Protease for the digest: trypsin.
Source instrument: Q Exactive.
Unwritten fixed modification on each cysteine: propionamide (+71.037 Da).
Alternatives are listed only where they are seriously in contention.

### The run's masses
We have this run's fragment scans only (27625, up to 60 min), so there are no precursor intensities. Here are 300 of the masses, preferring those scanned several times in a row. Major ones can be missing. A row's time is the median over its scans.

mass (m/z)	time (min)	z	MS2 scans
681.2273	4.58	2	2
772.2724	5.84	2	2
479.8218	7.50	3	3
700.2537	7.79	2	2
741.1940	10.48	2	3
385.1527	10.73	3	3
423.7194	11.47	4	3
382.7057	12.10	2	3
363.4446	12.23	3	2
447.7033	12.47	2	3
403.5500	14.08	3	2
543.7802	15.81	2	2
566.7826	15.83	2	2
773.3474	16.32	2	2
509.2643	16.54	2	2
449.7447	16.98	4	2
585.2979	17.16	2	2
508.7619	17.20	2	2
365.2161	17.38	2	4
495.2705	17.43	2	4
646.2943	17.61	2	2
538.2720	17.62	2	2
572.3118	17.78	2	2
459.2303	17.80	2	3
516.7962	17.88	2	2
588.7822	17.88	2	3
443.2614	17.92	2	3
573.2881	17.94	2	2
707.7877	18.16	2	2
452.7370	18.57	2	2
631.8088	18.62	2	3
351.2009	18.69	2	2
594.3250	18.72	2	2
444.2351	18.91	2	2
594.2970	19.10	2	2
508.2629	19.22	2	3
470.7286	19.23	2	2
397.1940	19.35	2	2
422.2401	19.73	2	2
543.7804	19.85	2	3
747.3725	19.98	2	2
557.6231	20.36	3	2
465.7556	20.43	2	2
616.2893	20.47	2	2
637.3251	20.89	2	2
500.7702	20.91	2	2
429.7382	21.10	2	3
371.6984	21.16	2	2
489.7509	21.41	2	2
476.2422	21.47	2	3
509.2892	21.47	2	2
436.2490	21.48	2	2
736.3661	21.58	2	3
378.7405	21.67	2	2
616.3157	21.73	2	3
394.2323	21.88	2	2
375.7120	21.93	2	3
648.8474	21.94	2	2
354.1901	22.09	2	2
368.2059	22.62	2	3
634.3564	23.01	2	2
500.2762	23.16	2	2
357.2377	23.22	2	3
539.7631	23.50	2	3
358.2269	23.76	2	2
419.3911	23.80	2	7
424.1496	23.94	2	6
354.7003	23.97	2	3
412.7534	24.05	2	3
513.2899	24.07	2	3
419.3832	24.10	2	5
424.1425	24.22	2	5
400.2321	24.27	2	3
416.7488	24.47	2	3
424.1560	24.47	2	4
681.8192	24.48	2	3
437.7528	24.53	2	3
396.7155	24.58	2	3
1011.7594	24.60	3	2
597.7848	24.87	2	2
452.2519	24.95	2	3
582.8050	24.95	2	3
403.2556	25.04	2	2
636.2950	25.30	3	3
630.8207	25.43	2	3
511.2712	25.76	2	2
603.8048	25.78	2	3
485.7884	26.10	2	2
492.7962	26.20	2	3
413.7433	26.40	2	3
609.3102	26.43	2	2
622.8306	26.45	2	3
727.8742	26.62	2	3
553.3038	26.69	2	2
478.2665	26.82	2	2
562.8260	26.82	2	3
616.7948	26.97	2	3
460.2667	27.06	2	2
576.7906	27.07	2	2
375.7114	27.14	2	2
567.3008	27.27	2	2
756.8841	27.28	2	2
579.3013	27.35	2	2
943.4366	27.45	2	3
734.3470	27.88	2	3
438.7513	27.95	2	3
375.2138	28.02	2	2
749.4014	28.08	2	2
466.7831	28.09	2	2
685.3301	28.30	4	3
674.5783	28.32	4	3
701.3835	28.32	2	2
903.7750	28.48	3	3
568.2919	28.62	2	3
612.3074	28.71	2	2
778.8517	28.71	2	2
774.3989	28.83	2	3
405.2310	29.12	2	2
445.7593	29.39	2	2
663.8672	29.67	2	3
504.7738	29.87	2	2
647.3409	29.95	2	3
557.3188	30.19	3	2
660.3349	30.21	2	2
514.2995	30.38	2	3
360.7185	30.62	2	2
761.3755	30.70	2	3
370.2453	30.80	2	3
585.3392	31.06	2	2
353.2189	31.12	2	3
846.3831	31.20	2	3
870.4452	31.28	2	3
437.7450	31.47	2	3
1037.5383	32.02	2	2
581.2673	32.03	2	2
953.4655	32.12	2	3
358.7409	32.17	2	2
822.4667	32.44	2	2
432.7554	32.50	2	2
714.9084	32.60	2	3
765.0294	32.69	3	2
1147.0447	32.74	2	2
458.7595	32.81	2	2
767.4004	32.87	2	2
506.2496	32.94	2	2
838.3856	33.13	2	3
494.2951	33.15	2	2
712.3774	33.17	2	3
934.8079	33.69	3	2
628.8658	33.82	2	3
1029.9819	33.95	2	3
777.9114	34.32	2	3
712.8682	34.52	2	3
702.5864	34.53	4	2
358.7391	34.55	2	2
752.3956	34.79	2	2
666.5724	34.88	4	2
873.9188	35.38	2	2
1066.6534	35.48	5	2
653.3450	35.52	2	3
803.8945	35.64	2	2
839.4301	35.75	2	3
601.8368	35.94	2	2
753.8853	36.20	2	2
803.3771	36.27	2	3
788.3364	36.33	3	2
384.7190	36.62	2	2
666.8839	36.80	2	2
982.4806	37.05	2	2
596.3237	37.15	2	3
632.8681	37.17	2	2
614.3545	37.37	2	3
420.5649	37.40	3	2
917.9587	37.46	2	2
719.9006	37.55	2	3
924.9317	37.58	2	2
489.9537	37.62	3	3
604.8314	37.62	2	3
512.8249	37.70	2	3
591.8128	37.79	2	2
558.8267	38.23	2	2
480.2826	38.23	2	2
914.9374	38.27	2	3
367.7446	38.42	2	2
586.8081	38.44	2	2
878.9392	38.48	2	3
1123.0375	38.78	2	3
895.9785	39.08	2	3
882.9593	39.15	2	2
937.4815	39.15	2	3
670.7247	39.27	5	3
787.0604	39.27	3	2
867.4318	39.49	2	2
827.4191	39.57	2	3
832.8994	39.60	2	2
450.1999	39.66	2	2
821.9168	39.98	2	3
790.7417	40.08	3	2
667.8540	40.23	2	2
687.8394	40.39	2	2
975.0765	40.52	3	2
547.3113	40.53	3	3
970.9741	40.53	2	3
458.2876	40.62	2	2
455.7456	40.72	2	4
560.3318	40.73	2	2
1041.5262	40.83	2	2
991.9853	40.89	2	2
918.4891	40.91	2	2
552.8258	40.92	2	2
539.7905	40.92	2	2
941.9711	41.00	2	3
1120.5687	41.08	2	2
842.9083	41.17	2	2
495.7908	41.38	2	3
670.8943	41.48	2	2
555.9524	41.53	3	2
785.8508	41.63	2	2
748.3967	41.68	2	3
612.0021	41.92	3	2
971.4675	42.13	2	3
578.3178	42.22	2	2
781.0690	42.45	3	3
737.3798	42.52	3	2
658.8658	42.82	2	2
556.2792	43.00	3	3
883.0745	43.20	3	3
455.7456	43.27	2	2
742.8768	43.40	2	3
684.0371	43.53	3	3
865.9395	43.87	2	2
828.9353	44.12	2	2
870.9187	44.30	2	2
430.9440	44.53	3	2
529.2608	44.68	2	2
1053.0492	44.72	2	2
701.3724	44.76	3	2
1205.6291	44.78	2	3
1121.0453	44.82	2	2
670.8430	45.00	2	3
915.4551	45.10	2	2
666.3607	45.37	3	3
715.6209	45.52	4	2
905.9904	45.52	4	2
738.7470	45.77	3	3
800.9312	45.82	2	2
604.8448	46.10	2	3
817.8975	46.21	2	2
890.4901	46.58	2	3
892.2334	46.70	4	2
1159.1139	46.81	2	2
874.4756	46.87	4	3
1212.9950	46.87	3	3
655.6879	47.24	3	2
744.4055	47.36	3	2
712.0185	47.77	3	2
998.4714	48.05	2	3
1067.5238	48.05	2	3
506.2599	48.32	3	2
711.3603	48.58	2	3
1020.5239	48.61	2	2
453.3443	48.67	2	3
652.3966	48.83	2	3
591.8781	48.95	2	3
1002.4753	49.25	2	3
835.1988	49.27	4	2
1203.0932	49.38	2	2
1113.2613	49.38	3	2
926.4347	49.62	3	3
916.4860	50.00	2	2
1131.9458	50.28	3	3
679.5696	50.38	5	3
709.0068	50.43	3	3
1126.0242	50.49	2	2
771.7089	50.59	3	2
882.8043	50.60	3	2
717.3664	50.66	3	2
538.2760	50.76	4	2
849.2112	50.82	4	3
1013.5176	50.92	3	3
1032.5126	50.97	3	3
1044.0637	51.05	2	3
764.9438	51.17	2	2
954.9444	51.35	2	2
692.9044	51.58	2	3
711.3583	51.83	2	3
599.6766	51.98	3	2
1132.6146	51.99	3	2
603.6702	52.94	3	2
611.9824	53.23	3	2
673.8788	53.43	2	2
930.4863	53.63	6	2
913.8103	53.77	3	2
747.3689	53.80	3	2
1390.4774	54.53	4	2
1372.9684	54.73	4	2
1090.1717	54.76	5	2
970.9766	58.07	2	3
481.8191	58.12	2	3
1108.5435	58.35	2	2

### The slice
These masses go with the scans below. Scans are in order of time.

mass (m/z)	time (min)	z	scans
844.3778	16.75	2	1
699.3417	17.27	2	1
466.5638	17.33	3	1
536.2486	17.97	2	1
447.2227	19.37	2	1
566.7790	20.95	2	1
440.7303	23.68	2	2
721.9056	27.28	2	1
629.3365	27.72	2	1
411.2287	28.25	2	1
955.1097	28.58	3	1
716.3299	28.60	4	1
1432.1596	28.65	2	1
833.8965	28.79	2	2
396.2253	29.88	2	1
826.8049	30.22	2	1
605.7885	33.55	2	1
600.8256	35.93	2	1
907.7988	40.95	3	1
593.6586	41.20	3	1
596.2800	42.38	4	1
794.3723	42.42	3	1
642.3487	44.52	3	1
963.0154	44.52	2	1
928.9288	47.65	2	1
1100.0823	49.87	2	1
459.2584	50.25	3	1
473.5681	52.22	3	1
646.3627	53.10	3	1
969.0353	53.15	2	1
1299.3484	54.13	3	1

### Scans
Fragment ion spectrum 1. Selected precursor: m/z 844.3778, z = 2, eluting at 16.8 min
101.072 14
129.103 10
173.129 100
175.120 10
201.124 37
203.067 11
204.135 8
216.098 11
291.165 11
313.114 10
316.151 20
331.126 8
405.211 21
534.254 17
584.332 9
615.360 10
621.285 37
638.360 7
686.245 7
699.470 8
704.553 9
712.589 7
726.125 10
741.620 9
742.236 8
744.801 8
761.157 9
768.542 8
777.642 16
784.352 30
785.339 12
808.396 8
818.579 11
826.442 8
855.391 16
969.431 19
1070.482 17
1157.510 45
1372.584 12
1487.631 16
Peptide matches:
  TVDSQSTNAYSENSGK	high
What each peak is: imm. Q 101.072, y1-H2O 129.103, a2 173.129, b2 201.124, int DS 203.067, y2 204.135, int SQ 216.098, y3 291.165, int DSQ-H2O 313.114, b3 316.151, int DSQ 331.126, y4 405.211, y5 534.254, y6 621.285, y7 784.352, y15-NH3++ 785.339, y8 855.391, y9 969.431, y10 1070.482, y11 1157.510, y14 1487.631

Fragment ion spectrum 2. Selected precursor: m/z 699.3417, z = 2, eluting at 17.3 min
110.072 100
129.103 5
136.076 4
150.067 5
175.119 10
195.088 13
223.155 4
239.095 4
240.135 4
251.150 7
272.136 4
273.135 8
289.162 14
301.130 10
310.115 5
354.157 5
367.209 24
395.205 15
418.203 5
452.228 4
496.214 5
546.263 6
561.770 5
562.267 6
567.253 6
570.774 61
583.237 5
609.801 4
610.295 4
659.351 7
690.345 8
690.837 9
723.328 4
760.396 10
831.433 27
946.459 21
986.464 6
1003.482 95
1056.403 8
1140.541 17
Peptide matches:
  GSLHGDATLQENR	low
  GSLHGDATIQENR	low
What each peak is (best match): imm. H 110.072, y1 175.119, int HG 195.088, int LH-CO 223.155, b3-H2O 240.135, int LH 251.150, y2-NH3 272.136, y2 289.162, int HGD 310.115, a4 367.209, b4 395.205, y3 418.203, b5 452.228, y4 546.263, y10-H2O++ 561.770, y10-H2O++ 13C 562.267, b6 567.253, y10++ 570.774, y5 659.351, y6 760.396, y7 831.433, y8 946.459, y9-NH3 986.464, y9 1003.482, y10 1140.541

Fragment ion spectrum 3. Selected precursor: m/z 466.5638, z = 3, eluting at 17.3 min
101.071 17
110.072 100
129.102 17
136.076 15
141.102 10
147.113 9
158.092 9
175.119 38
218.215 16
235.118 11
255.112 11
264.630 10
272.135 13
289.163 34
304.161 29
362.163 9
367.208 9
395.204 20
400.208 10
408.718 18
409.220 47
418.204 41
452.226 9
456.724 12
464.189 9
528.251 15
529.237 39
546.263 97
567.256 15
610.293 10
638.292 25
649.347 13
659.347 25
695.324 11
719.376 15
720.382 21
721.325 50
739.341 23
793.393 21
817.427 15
Peptide matches:
  GSLHGDATLQENR	low
  GSLHGDATIQENR	low
What each peak is (best match): imm. Q 101.071, imm. H 110.072, y1-NH3 158.092, y1 175.119, y4-H2O++ 264.630, y2-NH3 272.135, y2 289.163, a4 367.208, b4 395.204, y3 418.204, b5 452.226, y4-H2O 528.251, y4-NH3 529.237, y4 546.263, b6 567.256, a7 610.293, b7 638.292, y5 659.347, b8-H2O 721.325, b8 739.341

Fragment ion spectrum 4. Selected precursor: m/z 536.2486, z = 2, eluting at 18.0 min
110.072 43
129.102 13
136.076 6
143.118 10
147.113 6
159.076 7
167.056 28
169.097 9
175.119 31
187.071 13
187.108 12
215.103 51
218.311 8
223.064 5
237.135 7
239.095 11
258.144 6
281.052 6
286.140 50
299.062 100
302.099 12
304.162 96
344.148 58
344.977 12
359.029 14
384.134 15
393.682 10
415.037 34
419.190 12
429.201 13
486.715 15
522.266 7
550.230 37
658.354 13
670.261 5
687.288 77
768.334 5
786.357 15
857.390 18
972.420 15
Peptide matches:
  VDAVHMDER	high
What each peak is: imm. H 110.072, int DA-CO 159.076, y1 175.119, int DA 187.071, a2 187.108, b2 215.103, int VH 237.135, a3 258.144, b3 286.140, y2 304.162, y5++ 344.148, int HMD 384.134, y6++ 393.682, y3 419.190, y7++ 429.201, y8++ 486.715, b5 522.266, y4 550.230, y5-NH3 670.261, y5 687.288, b7 768.334, y6 786.357, y7 857.390, y8 972.420

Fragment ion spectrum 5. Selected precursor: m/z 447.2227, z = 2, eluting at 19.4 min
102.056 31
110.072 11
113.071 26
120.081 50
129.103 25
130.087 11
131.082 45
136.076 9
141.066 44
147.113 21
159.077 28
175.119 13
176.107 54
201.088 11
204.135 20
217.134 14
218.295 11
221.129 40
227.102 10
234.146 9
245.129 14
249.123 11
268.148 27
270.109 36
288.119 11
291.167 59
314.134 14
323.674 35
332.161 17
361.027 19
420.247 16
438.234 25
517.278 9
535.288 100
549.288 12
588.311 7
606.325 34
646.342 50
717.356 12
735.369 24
Peptide matches:
  GTEAPFSGK	high
What each peak is: imm. E 102.056, imm. F 120.081, y1-H2O 129.103, y1-NH3 130.087, a2 131.082, b2-H2O 141.066, y1 147.113, b2 159.077, int EA 201.088, y2 204.135, int PF-CO 217.134, int PF 245.129, y5++ 268.148, b3-H2O 270.109, b3 288.119, y3 291.167, int PFS 332.161, y4 438.234, y5-H2O 517.278, y5 535.288, y6-H2O 588.311, y6 606.325, y7-H2O 717.356, y7 735.369

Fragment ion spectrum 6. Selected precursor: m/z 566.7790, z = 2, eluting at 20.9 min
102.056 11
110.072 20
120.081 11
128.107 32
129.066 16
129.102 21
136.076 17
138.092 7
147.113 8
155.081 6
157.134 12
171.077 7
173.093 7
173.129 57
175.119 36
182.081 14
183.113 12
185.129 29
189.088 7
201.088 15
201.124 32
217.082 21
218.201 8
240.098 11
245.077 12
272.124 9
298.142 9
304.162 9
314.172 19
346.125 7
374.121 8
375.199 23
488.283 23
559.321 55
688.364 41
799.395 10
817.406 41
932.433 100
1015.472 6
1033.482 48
Peptide matches: no peptide assigned

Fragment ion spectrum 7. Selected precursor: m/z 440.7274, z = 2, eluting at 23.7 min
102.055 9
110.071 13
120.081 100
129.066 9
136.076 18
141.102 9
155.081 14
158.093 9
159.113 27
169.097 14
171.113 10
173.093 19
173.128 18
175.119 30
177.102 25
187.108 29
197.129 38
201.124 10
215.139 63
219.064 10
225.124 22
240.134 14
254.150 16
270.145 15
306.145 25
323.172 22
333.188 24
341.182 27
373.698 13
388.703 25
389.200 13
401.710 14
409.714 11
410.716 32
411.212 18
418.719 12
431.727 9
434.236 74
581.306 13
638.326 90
Peptide matches:
  ELGFTSAR	fairly high
What each peak is: a1 102.055, imm. F 120.081, y1-NH3 158.093, int LG 171.113, y1 175.119, a2 215.139, b2-H2O 225.124, int GFT 306.145, y3 333.188, prec-H2O++ 431.727, y4 434.236, y5 581.306, y6 638.326

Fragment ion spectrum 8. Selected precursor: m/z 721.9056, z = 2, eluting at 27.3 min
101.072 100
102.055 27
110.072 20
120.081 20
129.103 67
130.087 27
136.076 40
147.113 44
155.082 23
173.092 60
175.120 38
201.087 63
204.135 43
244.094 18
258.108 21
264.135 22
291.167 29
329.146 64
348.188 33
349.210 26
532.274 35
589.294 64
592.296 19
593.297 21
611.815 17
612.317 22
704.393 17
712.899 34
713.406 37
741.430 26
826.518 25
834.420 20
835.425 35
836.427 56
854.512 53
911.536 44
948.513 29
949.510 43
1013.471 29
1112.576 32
Peptide matches:
  RGEVVSLLGPSGSGK	high
What each peak is: imm. E 102.055, y1-H2O 129.103, y1-NH3 130.087, y1 147.113, y2 204.135, y3 291.167, int PSGS 329.146, y4 348.188, y6 532.274, y7 589.294, prec-H2O++ 712.899, prec-H2O++ 13C 713.406, b7 741.430, a8 826.518, b8 854.512, b9 911.536

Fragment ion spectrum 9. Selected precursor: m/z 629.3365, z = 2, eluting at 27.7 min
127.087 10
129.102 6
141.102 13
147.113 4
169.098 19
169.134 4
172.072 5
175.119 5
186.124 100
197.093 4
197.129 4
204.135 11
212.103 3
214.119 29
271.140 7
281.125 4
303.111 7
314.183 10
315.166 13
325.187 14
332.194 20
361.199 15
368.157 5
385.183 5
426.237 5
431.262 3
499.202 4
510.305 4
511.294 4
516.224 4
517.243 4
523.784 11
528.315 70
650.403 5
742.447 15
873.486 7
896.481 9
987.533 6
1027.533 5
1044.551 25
Peptide matches:
  NVGNMLTPVQGK	high
What each peak is: y1-H2O 129.102, y1 147.113, int PV-CO 169.134, int GN 172.072, a2 186.124, b2-NH3 197.093, int PV 197.129, y2 204.135, b2 214.119, b3 271.140, int GNM 303.111, y3-H2O 314.183, y3-NH3 315.166, int PVQ 325.187, y3 332.194, b4-NH3 368.157, b4 385.183, int TPVQ 426.237, y4 431.262, b5-NH3 499.202, b5 516.224, y5 528.315, y7 742.447, y8 873.486, y9 987.533, y10-NH3 1027.533, y10 1044.551

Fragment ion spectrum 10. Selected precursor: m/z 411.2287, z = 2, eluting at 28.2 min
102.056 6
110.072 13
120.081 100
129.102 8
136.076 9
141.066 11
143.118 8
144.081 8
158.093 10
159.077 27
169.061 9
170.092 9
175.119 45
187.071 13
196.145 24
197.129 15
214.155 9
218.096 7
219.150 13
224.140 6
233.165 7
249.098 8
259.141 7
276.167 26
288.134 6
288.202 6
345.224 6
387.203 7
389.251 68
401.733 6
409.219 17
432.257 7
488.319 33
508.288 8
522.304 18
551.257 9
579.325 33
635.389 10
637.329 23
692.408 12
Peptide matches:
  EGFVLTR	high
What each peak is: a1 102.056, imm. F 120.081, y1-NH3 158.093, a2 159.077, b2-H2O 169.061, y1 175.119, b2 187.071, y2-NH3 259.141, y2 276.167, y3 389.251, y4 488.319, y5 635.389, y6 692.408

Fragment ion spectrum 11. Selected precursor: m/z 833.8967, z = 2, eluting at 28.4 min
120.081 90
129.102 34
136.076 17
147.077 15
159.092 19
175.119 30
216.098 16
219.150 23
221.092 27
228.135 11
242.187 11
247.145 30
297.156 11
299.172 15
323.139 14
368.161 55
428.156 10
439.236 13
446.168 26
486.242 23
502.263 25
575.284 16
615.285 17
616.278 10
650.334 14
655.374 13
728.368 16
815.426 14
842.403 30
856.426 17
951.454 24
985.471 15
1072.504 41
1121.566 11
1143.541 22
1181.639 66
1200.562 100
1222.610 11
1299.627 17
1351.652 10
Peptide matches:
  YGFVGASEQLESSHR	high
What each peak is: imm. F 120.081, imm. Y 136.076, y1 175.119, int GAS 216.098, int FV-CO 219.150, b2 221.092, int VGA 228.135, int FV 247.145, b3 368.161, y4 486.242, y5 615.285, y6 728.368, y7 856.426, y8 985.471, y9 1072.504, y10 1143.541, y11 1200.562, y12 1299.627

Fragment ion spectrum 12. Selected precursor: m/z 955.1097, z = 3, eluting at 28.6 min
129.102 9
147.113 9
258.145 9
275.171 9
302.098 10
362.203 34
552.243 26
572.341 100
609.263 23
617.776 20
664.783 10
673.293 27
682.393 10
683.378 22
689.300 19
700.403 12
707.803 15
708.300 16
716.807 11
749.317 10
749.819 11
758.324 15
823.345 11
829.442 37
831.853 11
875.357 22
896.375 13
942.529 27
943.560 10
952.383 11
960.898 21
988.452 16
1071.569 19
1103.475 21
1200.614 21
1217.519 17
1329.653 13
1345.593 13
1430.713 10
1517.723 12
Peptide matches:
  ADDLHHGEIDNQSTEEEIEQPLSQK via the M+1 peak	high
What each peak is: y1-H2O 129.102, y1 147.113, y2-NH3 258.145, y2 275.171, b3 302.098, y3 362.203, b5 552.243, y5 572.341, b11++ 609.263, b12-NH3++ 664.783, b12++ 673.293, y6-H2O 682.393, y6-NH3 683.378, b6 689.300, y6 700.403, b13-H2O++ 707.803, b13-NH3++ 708.300, b13++ 716.807, b14-H2O++ 758.324, b15-NH3++ 823.345, y7 829.442, b15++ 831.853, b8 875.357, b16++ 896.375, y8 942.529, b17-NH3++ 952.383, b17++ 960.898, b9 988.452, y9 1071.569, b10 1103.475, y10 1200.614, b11 1217.519, y11 1329.653, y12 1430.713, y13 1517.723

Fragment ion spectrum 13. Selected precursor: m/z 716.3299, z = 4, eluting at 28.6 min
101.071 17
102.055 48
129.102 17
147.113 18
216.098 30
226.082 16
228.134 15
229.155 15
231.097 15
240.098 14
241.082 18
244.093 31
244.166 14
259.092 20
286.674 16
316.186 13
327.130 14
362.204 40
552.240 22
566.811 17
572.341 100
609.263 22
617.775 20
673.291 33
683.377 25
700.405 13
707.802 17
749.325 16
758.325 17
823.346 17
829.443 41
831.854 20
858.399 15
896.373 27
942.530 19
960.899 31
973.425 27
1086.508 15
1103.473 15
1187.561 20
Peptide matches:
  ADDLHHGEIDNQSTEEEIEQPLSQK	high
What each peak is: imm. Q 101.071, imm. E 102.055, y1-H2O 129.102, y1 147.113, int QS 216.098, int TE 231.097, int EE-H2O 241.082, int EE 259.092, y5++ 286.674, y3 362.204, b5 552.240, y5 572.341, b11++ 609.263, b12++ 673.291, y6-NH3 683.377, y6 700.405, b13-H2O++ 707.802, b14-H2O++ 758.325, b15-NH3++ 823.346, y7 829.443, b15++ 831.854, b16++ 896.373, y8 942.530, b17++ 960.899, b10 1103.473

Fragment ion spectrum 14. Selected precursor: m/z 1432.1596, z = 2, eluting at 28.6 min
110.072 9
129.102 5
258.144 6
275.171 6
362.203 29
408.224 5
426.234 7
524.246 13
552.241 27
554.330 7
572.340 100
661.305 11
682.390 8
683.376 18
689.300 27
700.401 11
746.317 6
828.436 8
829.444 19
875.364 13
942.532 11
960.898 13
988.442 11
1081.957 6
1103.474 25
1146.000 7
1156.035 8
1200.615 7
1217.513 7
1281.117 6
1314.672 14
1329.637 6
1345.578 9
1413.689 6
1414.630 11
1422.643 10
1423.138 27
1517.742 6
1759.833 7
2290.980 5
Peptide matches:
  ADDLHHGEIDNQSTEEEIEQPLSQK via the M+1 peak	high
What each peak is: imm. H 110.072, y1-H2O 129.102, y2-NH3 258.144, y2 275.171, y3 362.203, int QPLS 426.234, a5 524.246, b5 552.241, y5-H2O 554.330, y5 572.340, a6 661.305, y6-H2O 682.390, y6-NH3 683.376, b6 689.300, y6 700.401, b7 746.317, y7 829.444, b8 875.364, y8 942.532, b17++ 960.898, b9 988.442, b19++ 1081.957, b10 1103.474, b20++ 1146.000, y20++ 1156.035, y10 1200.615, b11 1217.513, y22++ 1281.117, y11 1329.637, b12 1345.578, y12-NH3 1413.689, prec-H2O++ 1422.643, prec-NH3++ 1423.138, y13 1517.742, y15 1759.833, b20 2290.980

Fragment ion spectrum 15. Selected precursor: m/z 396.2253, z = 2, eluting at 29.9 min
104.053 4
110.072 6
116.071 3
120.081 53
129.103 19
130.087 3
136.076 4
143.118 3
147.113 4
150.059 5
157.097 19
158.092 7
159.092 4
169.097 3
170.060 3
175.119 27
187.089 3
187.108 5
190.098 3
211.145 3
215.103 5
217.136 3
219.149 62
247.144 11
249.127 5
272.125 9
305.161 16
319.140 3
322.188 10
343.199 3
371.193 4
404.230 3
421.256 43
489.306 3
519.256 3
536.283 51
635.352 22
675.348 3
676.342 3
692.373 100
Peptide matches:
  VGVDVFR	high
What each peak is: imm. F 120.081, a2 129.103, b2 157.097, y1-NH3 158.092, y1 175.119, int VD-CO 187.108, int VD 215.103, int VF-CO 219.149, int VF 247.144, int GVD 272.125, y2-NH3 305.161, y2 322.188, a4 343.199, b4 371.193, y3-NH3 404.230, y3 421.256, y4-NH3 519.256, y4 536.283, y5 635.352, y6-NH3 675.348, y6 692.373

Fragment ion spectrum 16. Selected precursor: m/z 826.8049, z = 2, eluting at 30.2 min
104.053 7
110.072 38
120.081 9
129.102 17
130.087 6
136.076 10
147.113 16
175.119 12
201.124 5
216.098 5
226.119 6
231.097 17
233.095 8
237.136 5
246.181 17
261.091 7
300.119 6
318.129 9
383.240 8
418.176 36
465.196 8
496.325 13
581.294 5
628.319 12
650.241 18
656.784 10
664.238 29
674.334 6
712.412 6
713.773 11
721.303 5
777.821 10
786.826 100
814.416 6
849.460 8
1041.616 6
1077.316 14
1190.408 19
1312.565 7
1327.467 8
Peptide matches: no peptide assigned

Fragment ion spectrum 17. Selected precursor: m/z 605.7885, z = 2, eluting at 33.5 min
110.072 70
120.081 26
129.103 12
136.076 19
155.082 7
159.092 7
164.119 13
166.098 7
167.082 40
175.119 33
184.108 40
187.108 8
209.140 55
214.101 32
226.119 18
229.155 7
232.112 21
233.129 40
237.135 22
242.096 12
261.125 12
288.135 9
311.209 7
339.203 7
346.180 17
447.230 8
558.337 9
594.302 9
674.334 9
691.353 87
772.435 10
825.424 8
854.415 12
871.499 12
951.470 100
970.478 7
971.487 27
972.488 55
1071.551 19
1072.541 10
Peptide matches:
  QMPYPFNSAR	high
What each peak is: imm. F 120.081, imm. Y 136.076, y1 175.119, a2 232.112, b2-H2O 242.096, y6++ 346.180, y4 447.230, y5 594.302, y6-NH3 674.334, y6 691.353, y7 854.415, y8 951.470

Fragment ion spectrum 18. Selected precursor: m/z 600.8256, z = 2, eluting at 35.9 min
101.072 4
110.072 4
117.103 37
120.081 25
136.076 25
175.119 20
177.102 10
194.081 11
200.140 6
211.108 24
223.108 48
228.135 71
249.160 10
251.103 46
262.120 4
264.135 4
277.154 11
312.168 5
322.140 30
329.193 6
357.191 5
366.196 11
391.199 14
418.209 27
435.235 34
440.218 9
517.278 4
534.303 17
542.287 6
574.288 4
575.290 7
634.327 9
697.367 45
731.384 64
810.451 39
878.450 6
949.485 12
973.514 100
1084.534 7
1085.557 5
Peptide matches:
  VQYLYVPYR	high
What each peak is: imm. Q 101.072, imm. Y 136.076, y1 175.119, a2 200.140, b2-NH3 211.108, b2 228.135, int YL-CO 249.160, int YL 277.154, b3 391.199, y3-NH3 418.209, y3 435.235, int YLY 440.218, y4-NH3 517.278, y4 534.303, y5 697.367, y6 810.451, y7 973.514
Likely co-fragmented peptide: SYAFPGTFPGR/2 at m/z 600.30, with b2 251.103, b3 322.140, y3 329.193, y6 634.327, y7 731.384, y8 878.450, y9 949.485

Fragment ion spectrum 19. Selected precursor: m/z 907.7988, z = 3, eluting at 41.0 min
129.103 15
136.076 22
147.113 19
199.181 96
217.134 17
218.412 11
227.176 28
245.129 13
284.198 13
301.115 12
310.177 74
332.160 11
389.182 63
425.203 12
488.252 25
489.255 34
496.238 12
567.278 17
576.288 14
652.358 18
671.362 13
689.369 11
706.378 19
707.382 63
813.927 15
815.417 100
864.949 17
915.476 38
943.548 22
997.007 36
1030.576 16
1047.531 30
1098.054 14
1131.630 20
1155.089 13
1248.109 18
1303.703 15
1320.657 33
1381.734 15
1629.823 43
Peptide matches:
  LIGENTTYTVPNDGRPLEAIAADYK	high
What each peak is: y1-H2O 129.103, imm. Y 136.076, y1 147.113, a2 199.181, b2 227.176, b3 284.198, int GEN 301.115, y2 310.177, y3 425.203, y4 496.238, y5 567.278, y12++ 652.358, y15++ 815.417, y16++ 864.949, y17++ 915.476, y18++ 997.007, y19++ 1047.531, y20++ 1098.054, y23++ 1248.109, y12 1303.703, y15 1629.823

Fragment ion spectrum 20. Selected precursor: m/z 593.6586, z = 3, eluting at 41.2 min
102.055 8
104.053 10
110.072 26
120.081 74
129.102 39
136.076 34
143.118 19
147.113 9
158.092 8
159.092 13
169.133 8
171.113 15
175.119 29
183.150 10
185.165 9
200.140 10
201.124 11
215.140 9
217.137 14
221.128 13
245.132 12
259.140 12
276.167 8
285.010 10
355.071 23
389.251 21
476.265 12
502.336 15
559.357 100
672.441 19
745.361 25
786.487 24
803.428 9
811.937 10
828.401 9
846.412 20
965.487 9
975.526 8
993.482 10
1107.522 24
Peptide matches:
  GVYRPGDTFNIGLITR	high
What each peak is: imm. F 120.081, a2 129.102, imm. Y 136.076, int IG-CO 143.118, y1-NH3 158.092, int IG 171.113, y1 175.119, int IT 215.140, y2-NH3 259.140, y2 276.167, y3 389.251, b4 476.265, y4 502.336, y5 559.357, y6 672.441, b7 745.361, y7 786.487, y14-NH3++ 803.428, y14++ 811.937, b8-H2O 828.401, b8 846.412, a9 965.487, b9 993.482, b10 1107.522

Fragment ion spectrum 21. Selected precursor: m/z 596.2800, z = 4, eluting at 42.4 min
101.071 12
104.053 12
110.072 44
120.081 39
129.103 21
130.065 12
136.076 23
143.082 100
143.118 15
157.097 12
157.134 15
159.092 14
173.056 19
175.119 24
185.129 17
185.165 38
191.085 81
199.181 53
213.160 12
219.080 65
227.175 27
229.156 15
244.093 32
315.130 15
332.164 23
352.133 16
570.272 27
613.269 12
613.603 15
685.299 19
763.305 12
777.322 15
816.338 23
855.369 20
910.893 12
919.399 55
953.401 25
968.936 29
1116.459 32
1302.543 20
Peptide matches:
  SMIIVGAGVNHWYHMDMTYR via the M+1 peak	high
What each peak is: imm. M 104.053, imm. H 110.072, int VG-CO 129.103, imm. Y 136.076, int VG 157.097, imm. W 159.092, y1 175.119, int IV-CO 185.165, a2 191.085, int II-CO 199.181, int IV 213.160, b2 219.080, int II 227.175, b3 332.164, y4 570.272, y15+++ 613.269, y15+++ 13C 613.603, y5 685.299, y11++ 777.322, y6 816.338, y13++ 855.369, y15-NH3++ 910.893, y15++ 919.399, y7 953.401, y16++ 968.936, y8 1116.459, y9 1302.543

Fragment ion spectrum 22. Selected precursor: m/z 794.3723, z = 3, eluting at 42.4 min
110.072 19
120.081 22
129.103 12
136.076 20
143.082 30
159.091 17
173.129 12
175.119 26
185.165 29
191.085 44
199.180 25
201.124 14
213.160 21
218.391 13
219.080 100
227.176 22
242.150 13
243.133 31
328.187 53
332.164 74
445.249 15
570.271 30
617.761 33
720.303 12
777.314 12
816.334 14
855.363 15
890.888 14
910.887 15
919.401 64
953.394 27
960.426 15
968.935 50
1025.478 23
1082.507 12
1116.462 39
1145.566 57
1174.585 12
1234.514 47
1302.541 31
Peptide matches:
  SMIIVGAGVNHWYHMDMTYR	high
What each peak is: imm. H 110.072, imm. Y 136.076, imm. W 159.091, y1 175.119, int IV-CO 185.165, a2 191.085, int II-CO 199.180, int IV 213.160, b2 219.080, int II 227.176, b3 332.164, b4 445.249, y4 570.271, y10++ 720.303, y6 816.334, y13++ 855.363, y14++ 890.888, y15-NH3++ 910.887, y15++ 919.401, y7 953.394, y16-NH3++ 960.426, y16++ 968.935, y17++ 1025.478, y8 1116.462, y9 1302.541

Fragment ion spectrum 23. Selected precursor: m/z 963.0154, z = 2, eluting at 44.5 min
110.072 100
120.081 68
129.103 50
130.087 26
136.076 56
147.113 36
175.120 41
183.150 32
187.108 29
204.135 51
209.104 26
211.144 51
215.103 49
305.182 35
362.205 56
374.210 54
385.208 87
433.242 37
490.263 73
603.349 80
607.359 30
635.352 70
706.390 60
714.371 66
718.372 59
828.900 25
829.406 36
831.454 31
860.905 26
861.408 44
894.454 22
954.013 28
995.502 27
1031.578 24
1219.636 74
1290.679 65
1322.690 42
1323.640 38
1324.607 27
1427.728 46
Peptide matches:
  DVIGLHAGMTVIDLGAGTGK	high
What each peak is: imm. H 110.072, y1-H2O 129.103, y1-NH3 130.087, y1 147.113, a2 187.108, y2 204.135, int HA 209.104, b2 215.103, y3 305.182, y4 362.205, b4 385.208, y5 433.242, y6 490.263, y7 603.349, a6 607.359, b6 635.352, b7 706.390, y15++ 714.371, y8 718.372, y9 831.454, b9 894.454, prec-H2O++ 954.013, b10 995.502, y11 1031.578, y13 1219.636, y14 1290.679, b13 1322.690, y15 1427.728

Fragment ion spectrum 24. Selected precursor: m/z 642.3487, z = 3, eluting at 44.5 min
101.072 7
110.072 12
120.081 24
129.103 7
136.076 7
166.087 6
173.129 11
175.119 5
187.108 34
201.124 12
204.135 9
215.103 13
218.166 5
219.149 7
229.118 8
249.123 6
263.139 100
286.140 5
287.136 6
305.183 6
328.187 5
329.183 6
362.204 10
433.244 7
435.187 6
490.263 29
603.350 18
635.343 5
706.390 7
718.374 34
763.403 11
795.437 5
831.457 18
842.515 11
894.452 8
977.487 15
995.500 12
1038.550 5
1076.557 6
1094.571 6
The same neutral mass as scan 23, at another charge and at about the same time. Shared peaks include scan 23's y2, y3, y4, y5, y6, y7, y8 and y9.
Peptide matches:
  DVIGLHAGMTVIDLGAGTGK	fairly high
What each peak is: imm. H 110.072, y1-H2O 129.103, int TV-CO 173.129, a2 187.108, int TV 201.124, y2 204.135, b2 215.103, int ID 229.118, int DLG 286.140, int GAGT 287.136, y3 305.183, b3 328.187, y4 362.204, y5 433.244, y6 490.263, y7 603.350, b7 706.390, y8 718.374, y9 831.457, b9 894.452, b10-H2O 977.487, b10 995.500, b11-H2O 1076.557, b11 1094.571

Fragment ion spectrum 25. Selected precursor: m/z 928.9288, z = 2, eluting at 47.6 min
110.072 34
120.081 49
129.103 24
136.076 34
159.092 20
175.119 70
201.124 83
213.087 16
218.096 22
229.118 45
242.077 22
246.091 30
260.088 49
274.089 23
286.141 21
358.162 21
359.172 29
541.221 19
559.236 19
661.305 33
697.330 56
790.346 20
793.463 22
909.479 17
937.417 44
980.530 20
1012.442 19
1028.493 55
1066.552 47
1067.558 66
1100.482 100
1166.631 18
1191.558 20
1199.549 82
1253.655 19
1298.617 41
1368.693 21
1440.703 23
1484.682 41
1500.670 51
Peptide matches:
  DGSLGEVVYFESHFDR	high
What each peak is: imm. H 110.072, imm. F 120.081, imm. Y 136.076, y1 175.119, int SL 201.124, int EV 229.118, b3-H2O 242.077, b3 260.088, int GEV 286.141, b6-H2O 541.221, b6 559.236, y5 661.305, y6 790.346, y7 937.417, y8 1100.482, y9 1199.549, y10 1298.617, y12 1484.682

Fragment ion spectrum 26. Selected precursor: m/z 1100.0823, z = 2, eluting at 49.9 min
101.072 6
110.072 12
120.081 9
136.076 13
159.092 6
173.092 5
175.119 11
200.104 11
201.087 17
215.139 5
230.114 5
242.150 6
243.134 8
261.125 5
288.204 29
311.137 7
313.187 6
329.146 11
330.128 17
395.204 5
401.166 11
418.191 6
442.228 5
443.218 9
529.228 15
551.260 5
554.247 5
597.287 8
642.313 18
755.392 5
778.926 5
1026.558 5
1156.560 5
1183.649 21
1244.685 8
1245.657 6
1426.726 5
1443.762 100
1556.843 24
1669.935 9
Peptide matches:
  AEEAQILPYPVQNALTGDIR via the M+1 peak	fairly high
What each peak is: imm. Q 101.072, imm. Y 136.076, a2 173.092, y1 175.119, int AQ 200.104, b2 201.087, int LT 215.139, int QI 242.150, int PY 261.125, y2 288.204, int EAQ-H2O 311.137, int AQI 313.187, int EAQ 329.146, b3 330.128, b4 401.166, int EAQI 442.228, y4-NH3 443.218, b5 529.228, b6 642.313, b7 755.392, y14++ 778.926, y11 1183.649, y13-NH3 1426.726, y13 1443.762, y14 1556.843, y15 1669.935

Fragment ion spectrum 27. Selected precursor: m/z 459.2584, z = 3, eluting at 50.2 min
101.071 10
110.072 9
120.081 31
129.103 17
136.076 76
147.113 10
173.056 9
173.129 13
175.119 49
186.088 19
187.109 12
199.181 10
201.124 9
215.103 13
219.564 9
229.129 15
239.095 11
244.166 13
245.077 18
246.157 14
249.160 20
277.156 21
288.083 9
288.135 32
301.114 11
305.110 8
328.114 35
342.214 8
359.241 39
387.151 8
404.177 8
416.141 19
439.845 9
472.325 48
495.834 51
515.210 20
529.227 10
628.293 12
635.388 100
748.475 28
Peptide matches:
  VDGDQILYIIAR	high
What each peak is: imm. Q 101.071, imm. Y 136.076, int DG 173.056, y1 175.119, a2 187.109, b2 215.103, y2-NH3 229.129, y2 246.157, int LY-CO 249.160, int LY 277.156, int DGD 288.083, int GDQ 301.114, y3-NH3 342.214, y3 359.241, b4 387.151, int DGDQ 416.141, y4 472.325, b5 515.210, b6 628.293, y5 635.388, y6 748.475

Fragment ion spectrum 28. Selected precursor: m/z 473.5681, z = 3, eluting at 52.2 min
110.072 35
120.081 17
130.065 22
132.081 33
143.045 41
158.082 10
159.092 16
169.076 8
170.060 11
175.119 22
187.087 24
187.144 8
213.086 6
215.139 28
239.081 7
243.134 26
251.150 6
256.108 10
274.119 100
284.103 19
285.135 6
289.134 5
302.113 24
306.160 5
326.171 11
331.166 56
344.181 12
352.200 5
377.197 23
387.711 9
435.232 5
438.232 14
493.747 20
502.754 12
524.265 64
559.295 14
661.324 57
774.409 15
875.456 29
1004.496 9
Peptide matches:
  DWLETLHFAMR	high
What each peak is: imm. H 110.072, imm. F 120.081, imm. W 159.092, y1 175.119, int TL-CO 187.144, int TL 215.139, int LE 243.134, int LH 251.150, a2 274.119, b2-H2O 284.103, int HF 285.135, y2-NH3 289.134, b2 302.113, y2 306.160, int LET-H2O 326.171, y5++ 331.166, int LET 344.181, int TLH 352.200, y3 377.197, y6++ 387.711, y7++ 438.232, y8-H2O++ 493.747, y8++ 502.754, y4 524.265, y9++ 559.295, y5 661.324, y6 774.409, y7 875.456, y8 1004.496

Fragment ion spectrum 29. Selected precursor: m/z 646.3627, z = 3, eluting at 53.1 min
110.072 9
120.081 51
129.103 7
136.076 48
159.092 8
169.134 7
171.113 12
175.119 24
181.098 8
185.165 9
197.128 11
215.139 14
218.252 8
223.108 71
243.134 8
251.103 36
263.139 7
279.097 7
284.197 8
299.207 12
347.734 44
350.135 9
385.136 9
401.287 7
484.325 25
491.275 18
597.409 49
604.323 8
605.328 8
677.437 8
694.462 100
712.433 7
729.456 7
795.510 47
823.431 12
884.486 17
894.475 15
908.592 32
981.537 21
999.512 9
Peptide matches:
  SYIGMGYSAVLTPPVILR	fairly high
What each peak is: imm. Y 136.076, int PV-CO 169.134, int IG 171.113, y1 175.119, int PV 197.128, int LT 215.139, a2 223.108, b2 251.103, int AVL 284.197, y5++ 299.207, y6++ 347.734, y3 401.287, y5 597.409, y6-NH3 677.437, y6 694.462, y7 795.510, y8 908.592

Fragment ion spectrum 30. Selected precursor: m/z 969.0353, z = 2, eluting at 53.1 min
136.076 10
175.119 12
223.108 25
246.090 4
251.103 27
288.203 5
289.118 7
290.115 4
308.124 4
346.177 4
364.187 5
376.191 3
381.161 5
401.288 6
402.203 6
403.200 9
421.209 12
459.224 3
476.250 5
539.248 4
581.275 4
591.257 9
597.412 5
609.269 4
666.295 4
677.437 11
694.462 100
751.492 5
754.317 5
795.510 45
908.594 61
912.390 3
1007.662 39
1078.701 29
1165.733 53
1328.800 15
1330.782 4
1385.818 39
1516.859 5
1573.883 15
The same neutral mass as scan 29, in a different charge state and at about the same time. The peaks in common include that scan's b2, y1, y3, y5, y6, y7 and y8.
Peptide matches:
  SYIGMGYSAVLTPPVILR	high
What each peak is: imm. Y 136.076, y1 175.119, a2 223.108, int GMG 246.090, b2 251.103, y2 288.203, int GYS-H2O 290.115, int GYS 308.124, b3-H2O 346.177, b3 364.187, y3 401.288, b4-H2O 403.200, b4 421.209, a6 581.275, b6-H2O 591.257, y5 597.412, b6 609.269, y6-NH3 677.437, y6 694.462, y7 795.510, y8 908.594, b9-H2O 912.390, y9 1007.662, y10 1078.701, y11 1165.733, y12 1328.800, y13 1385.818, y14 1516.859, y15 1573.883

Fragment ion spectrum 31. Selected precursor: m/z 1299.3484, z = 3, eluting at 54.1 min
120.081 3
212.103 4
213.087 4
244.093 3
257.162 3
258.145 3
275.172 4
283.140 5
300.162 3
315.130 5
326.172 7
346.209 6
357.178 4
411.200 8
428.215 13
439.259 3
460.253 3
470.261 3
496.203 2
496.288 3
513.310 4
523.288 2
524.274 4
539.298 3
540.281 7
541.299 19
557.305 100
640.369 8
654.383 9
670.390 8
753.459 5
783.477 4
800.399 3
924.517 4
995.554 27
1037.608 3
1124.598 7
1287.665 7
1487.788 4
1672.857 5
Peptide matches:
  IADQLIVGGGIANTFVAAQGNNVGQSLYEPDLIPNAQK	fairly high
What each peak is: imm. F 120.081, int PN 212.103, int PD 213.087, int DQ 244.093, y2-H2O 257.162, y2-NH3 258.145, y2 275.172, int PNA 283.140, int ADQ 315.130, int PDL 326.172, y3 346.209, int DQL 357.178, int PNAQ 411.200, b4 428.215, int PDLI 439.259, y4 460.253, int DQLI 470.261, b5-H2O 523.288, b5-NH3 524.274, y5-NH3 540.281, b5 541.299, y5 557.305, b6 654.383, y6 670.390, b7 753.459, y7 783.477, b10 924.517, y9 995.554, b11 1037.608, y10 1124.598, y11 1287.665, y13 1487.788, y15 1672.857

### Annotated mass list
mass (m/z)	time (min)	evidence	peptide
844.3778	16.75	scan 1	TVDSQSTNAYSENSGK
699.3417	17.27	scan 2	GSLHGDATLQENR (I or L uncertain)
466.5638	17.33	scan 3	GSLHGDATLQENR (I or L uncertain)
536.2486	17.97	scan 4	VDAVHMDER
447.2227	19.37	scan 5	GTEAPFSGK
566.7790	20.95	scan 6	no label
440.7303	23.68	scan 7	ELGFTSAR
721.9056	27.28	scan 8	RGEVVSLLGPSGSGK
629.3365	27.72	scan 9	NVGNMLTPVQGK
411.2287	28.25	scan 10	EGFVLTR
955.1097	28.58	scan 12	ADDLHHGEIDNQSTEEEIEQPLSQK via the M+1 peak
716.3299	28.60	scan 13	ADDLHHGEIDNQSTEEEIEQPLSQK
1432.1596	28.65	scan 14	ADDLHHGEIDNQSTEEEIEQPLSQK via the M+1 peak
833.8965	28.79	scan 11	YGFVGASEQLESSHR
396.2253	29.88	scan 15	VGVDVFR
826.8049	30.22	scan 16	no label
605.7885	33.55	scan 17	QMPYPFNSAR
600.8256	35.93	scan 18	VQYLYVPYR
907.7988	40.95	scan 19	LIGENTTYTVPNDGRPLEAIAADYK
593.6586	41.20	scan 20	GVYRPGDTFNIGLITR
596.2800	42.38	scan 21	SMIIVGAGVNHWYHMDMTYR via the M+1 peak
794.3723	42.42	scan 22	SMIIVGAGVNHWYHMDMTYR
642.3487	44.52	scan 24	DVIGLHAGMTVIDLGAGTGK
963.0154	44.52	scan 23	DVIGLHAGMTVIDLGAGTGK
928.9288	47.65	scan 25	DGSLGEVVYFESHFDR
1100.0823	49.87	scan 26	AEEAQILPYPVQNALTGDIR via the M+1 peak
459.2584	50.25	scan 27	VDGDQILYIIAR
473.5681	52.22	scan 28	DWLETLHFAMR
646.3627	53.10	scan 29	SYIGMGYSAVLTPPVILR
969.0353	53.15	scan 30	SYIGMGYSAVLTPPVILR
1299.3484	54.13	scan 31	IADQLIVGGGIANTFVAAQGNNVGQSLYEPDLIPNAQK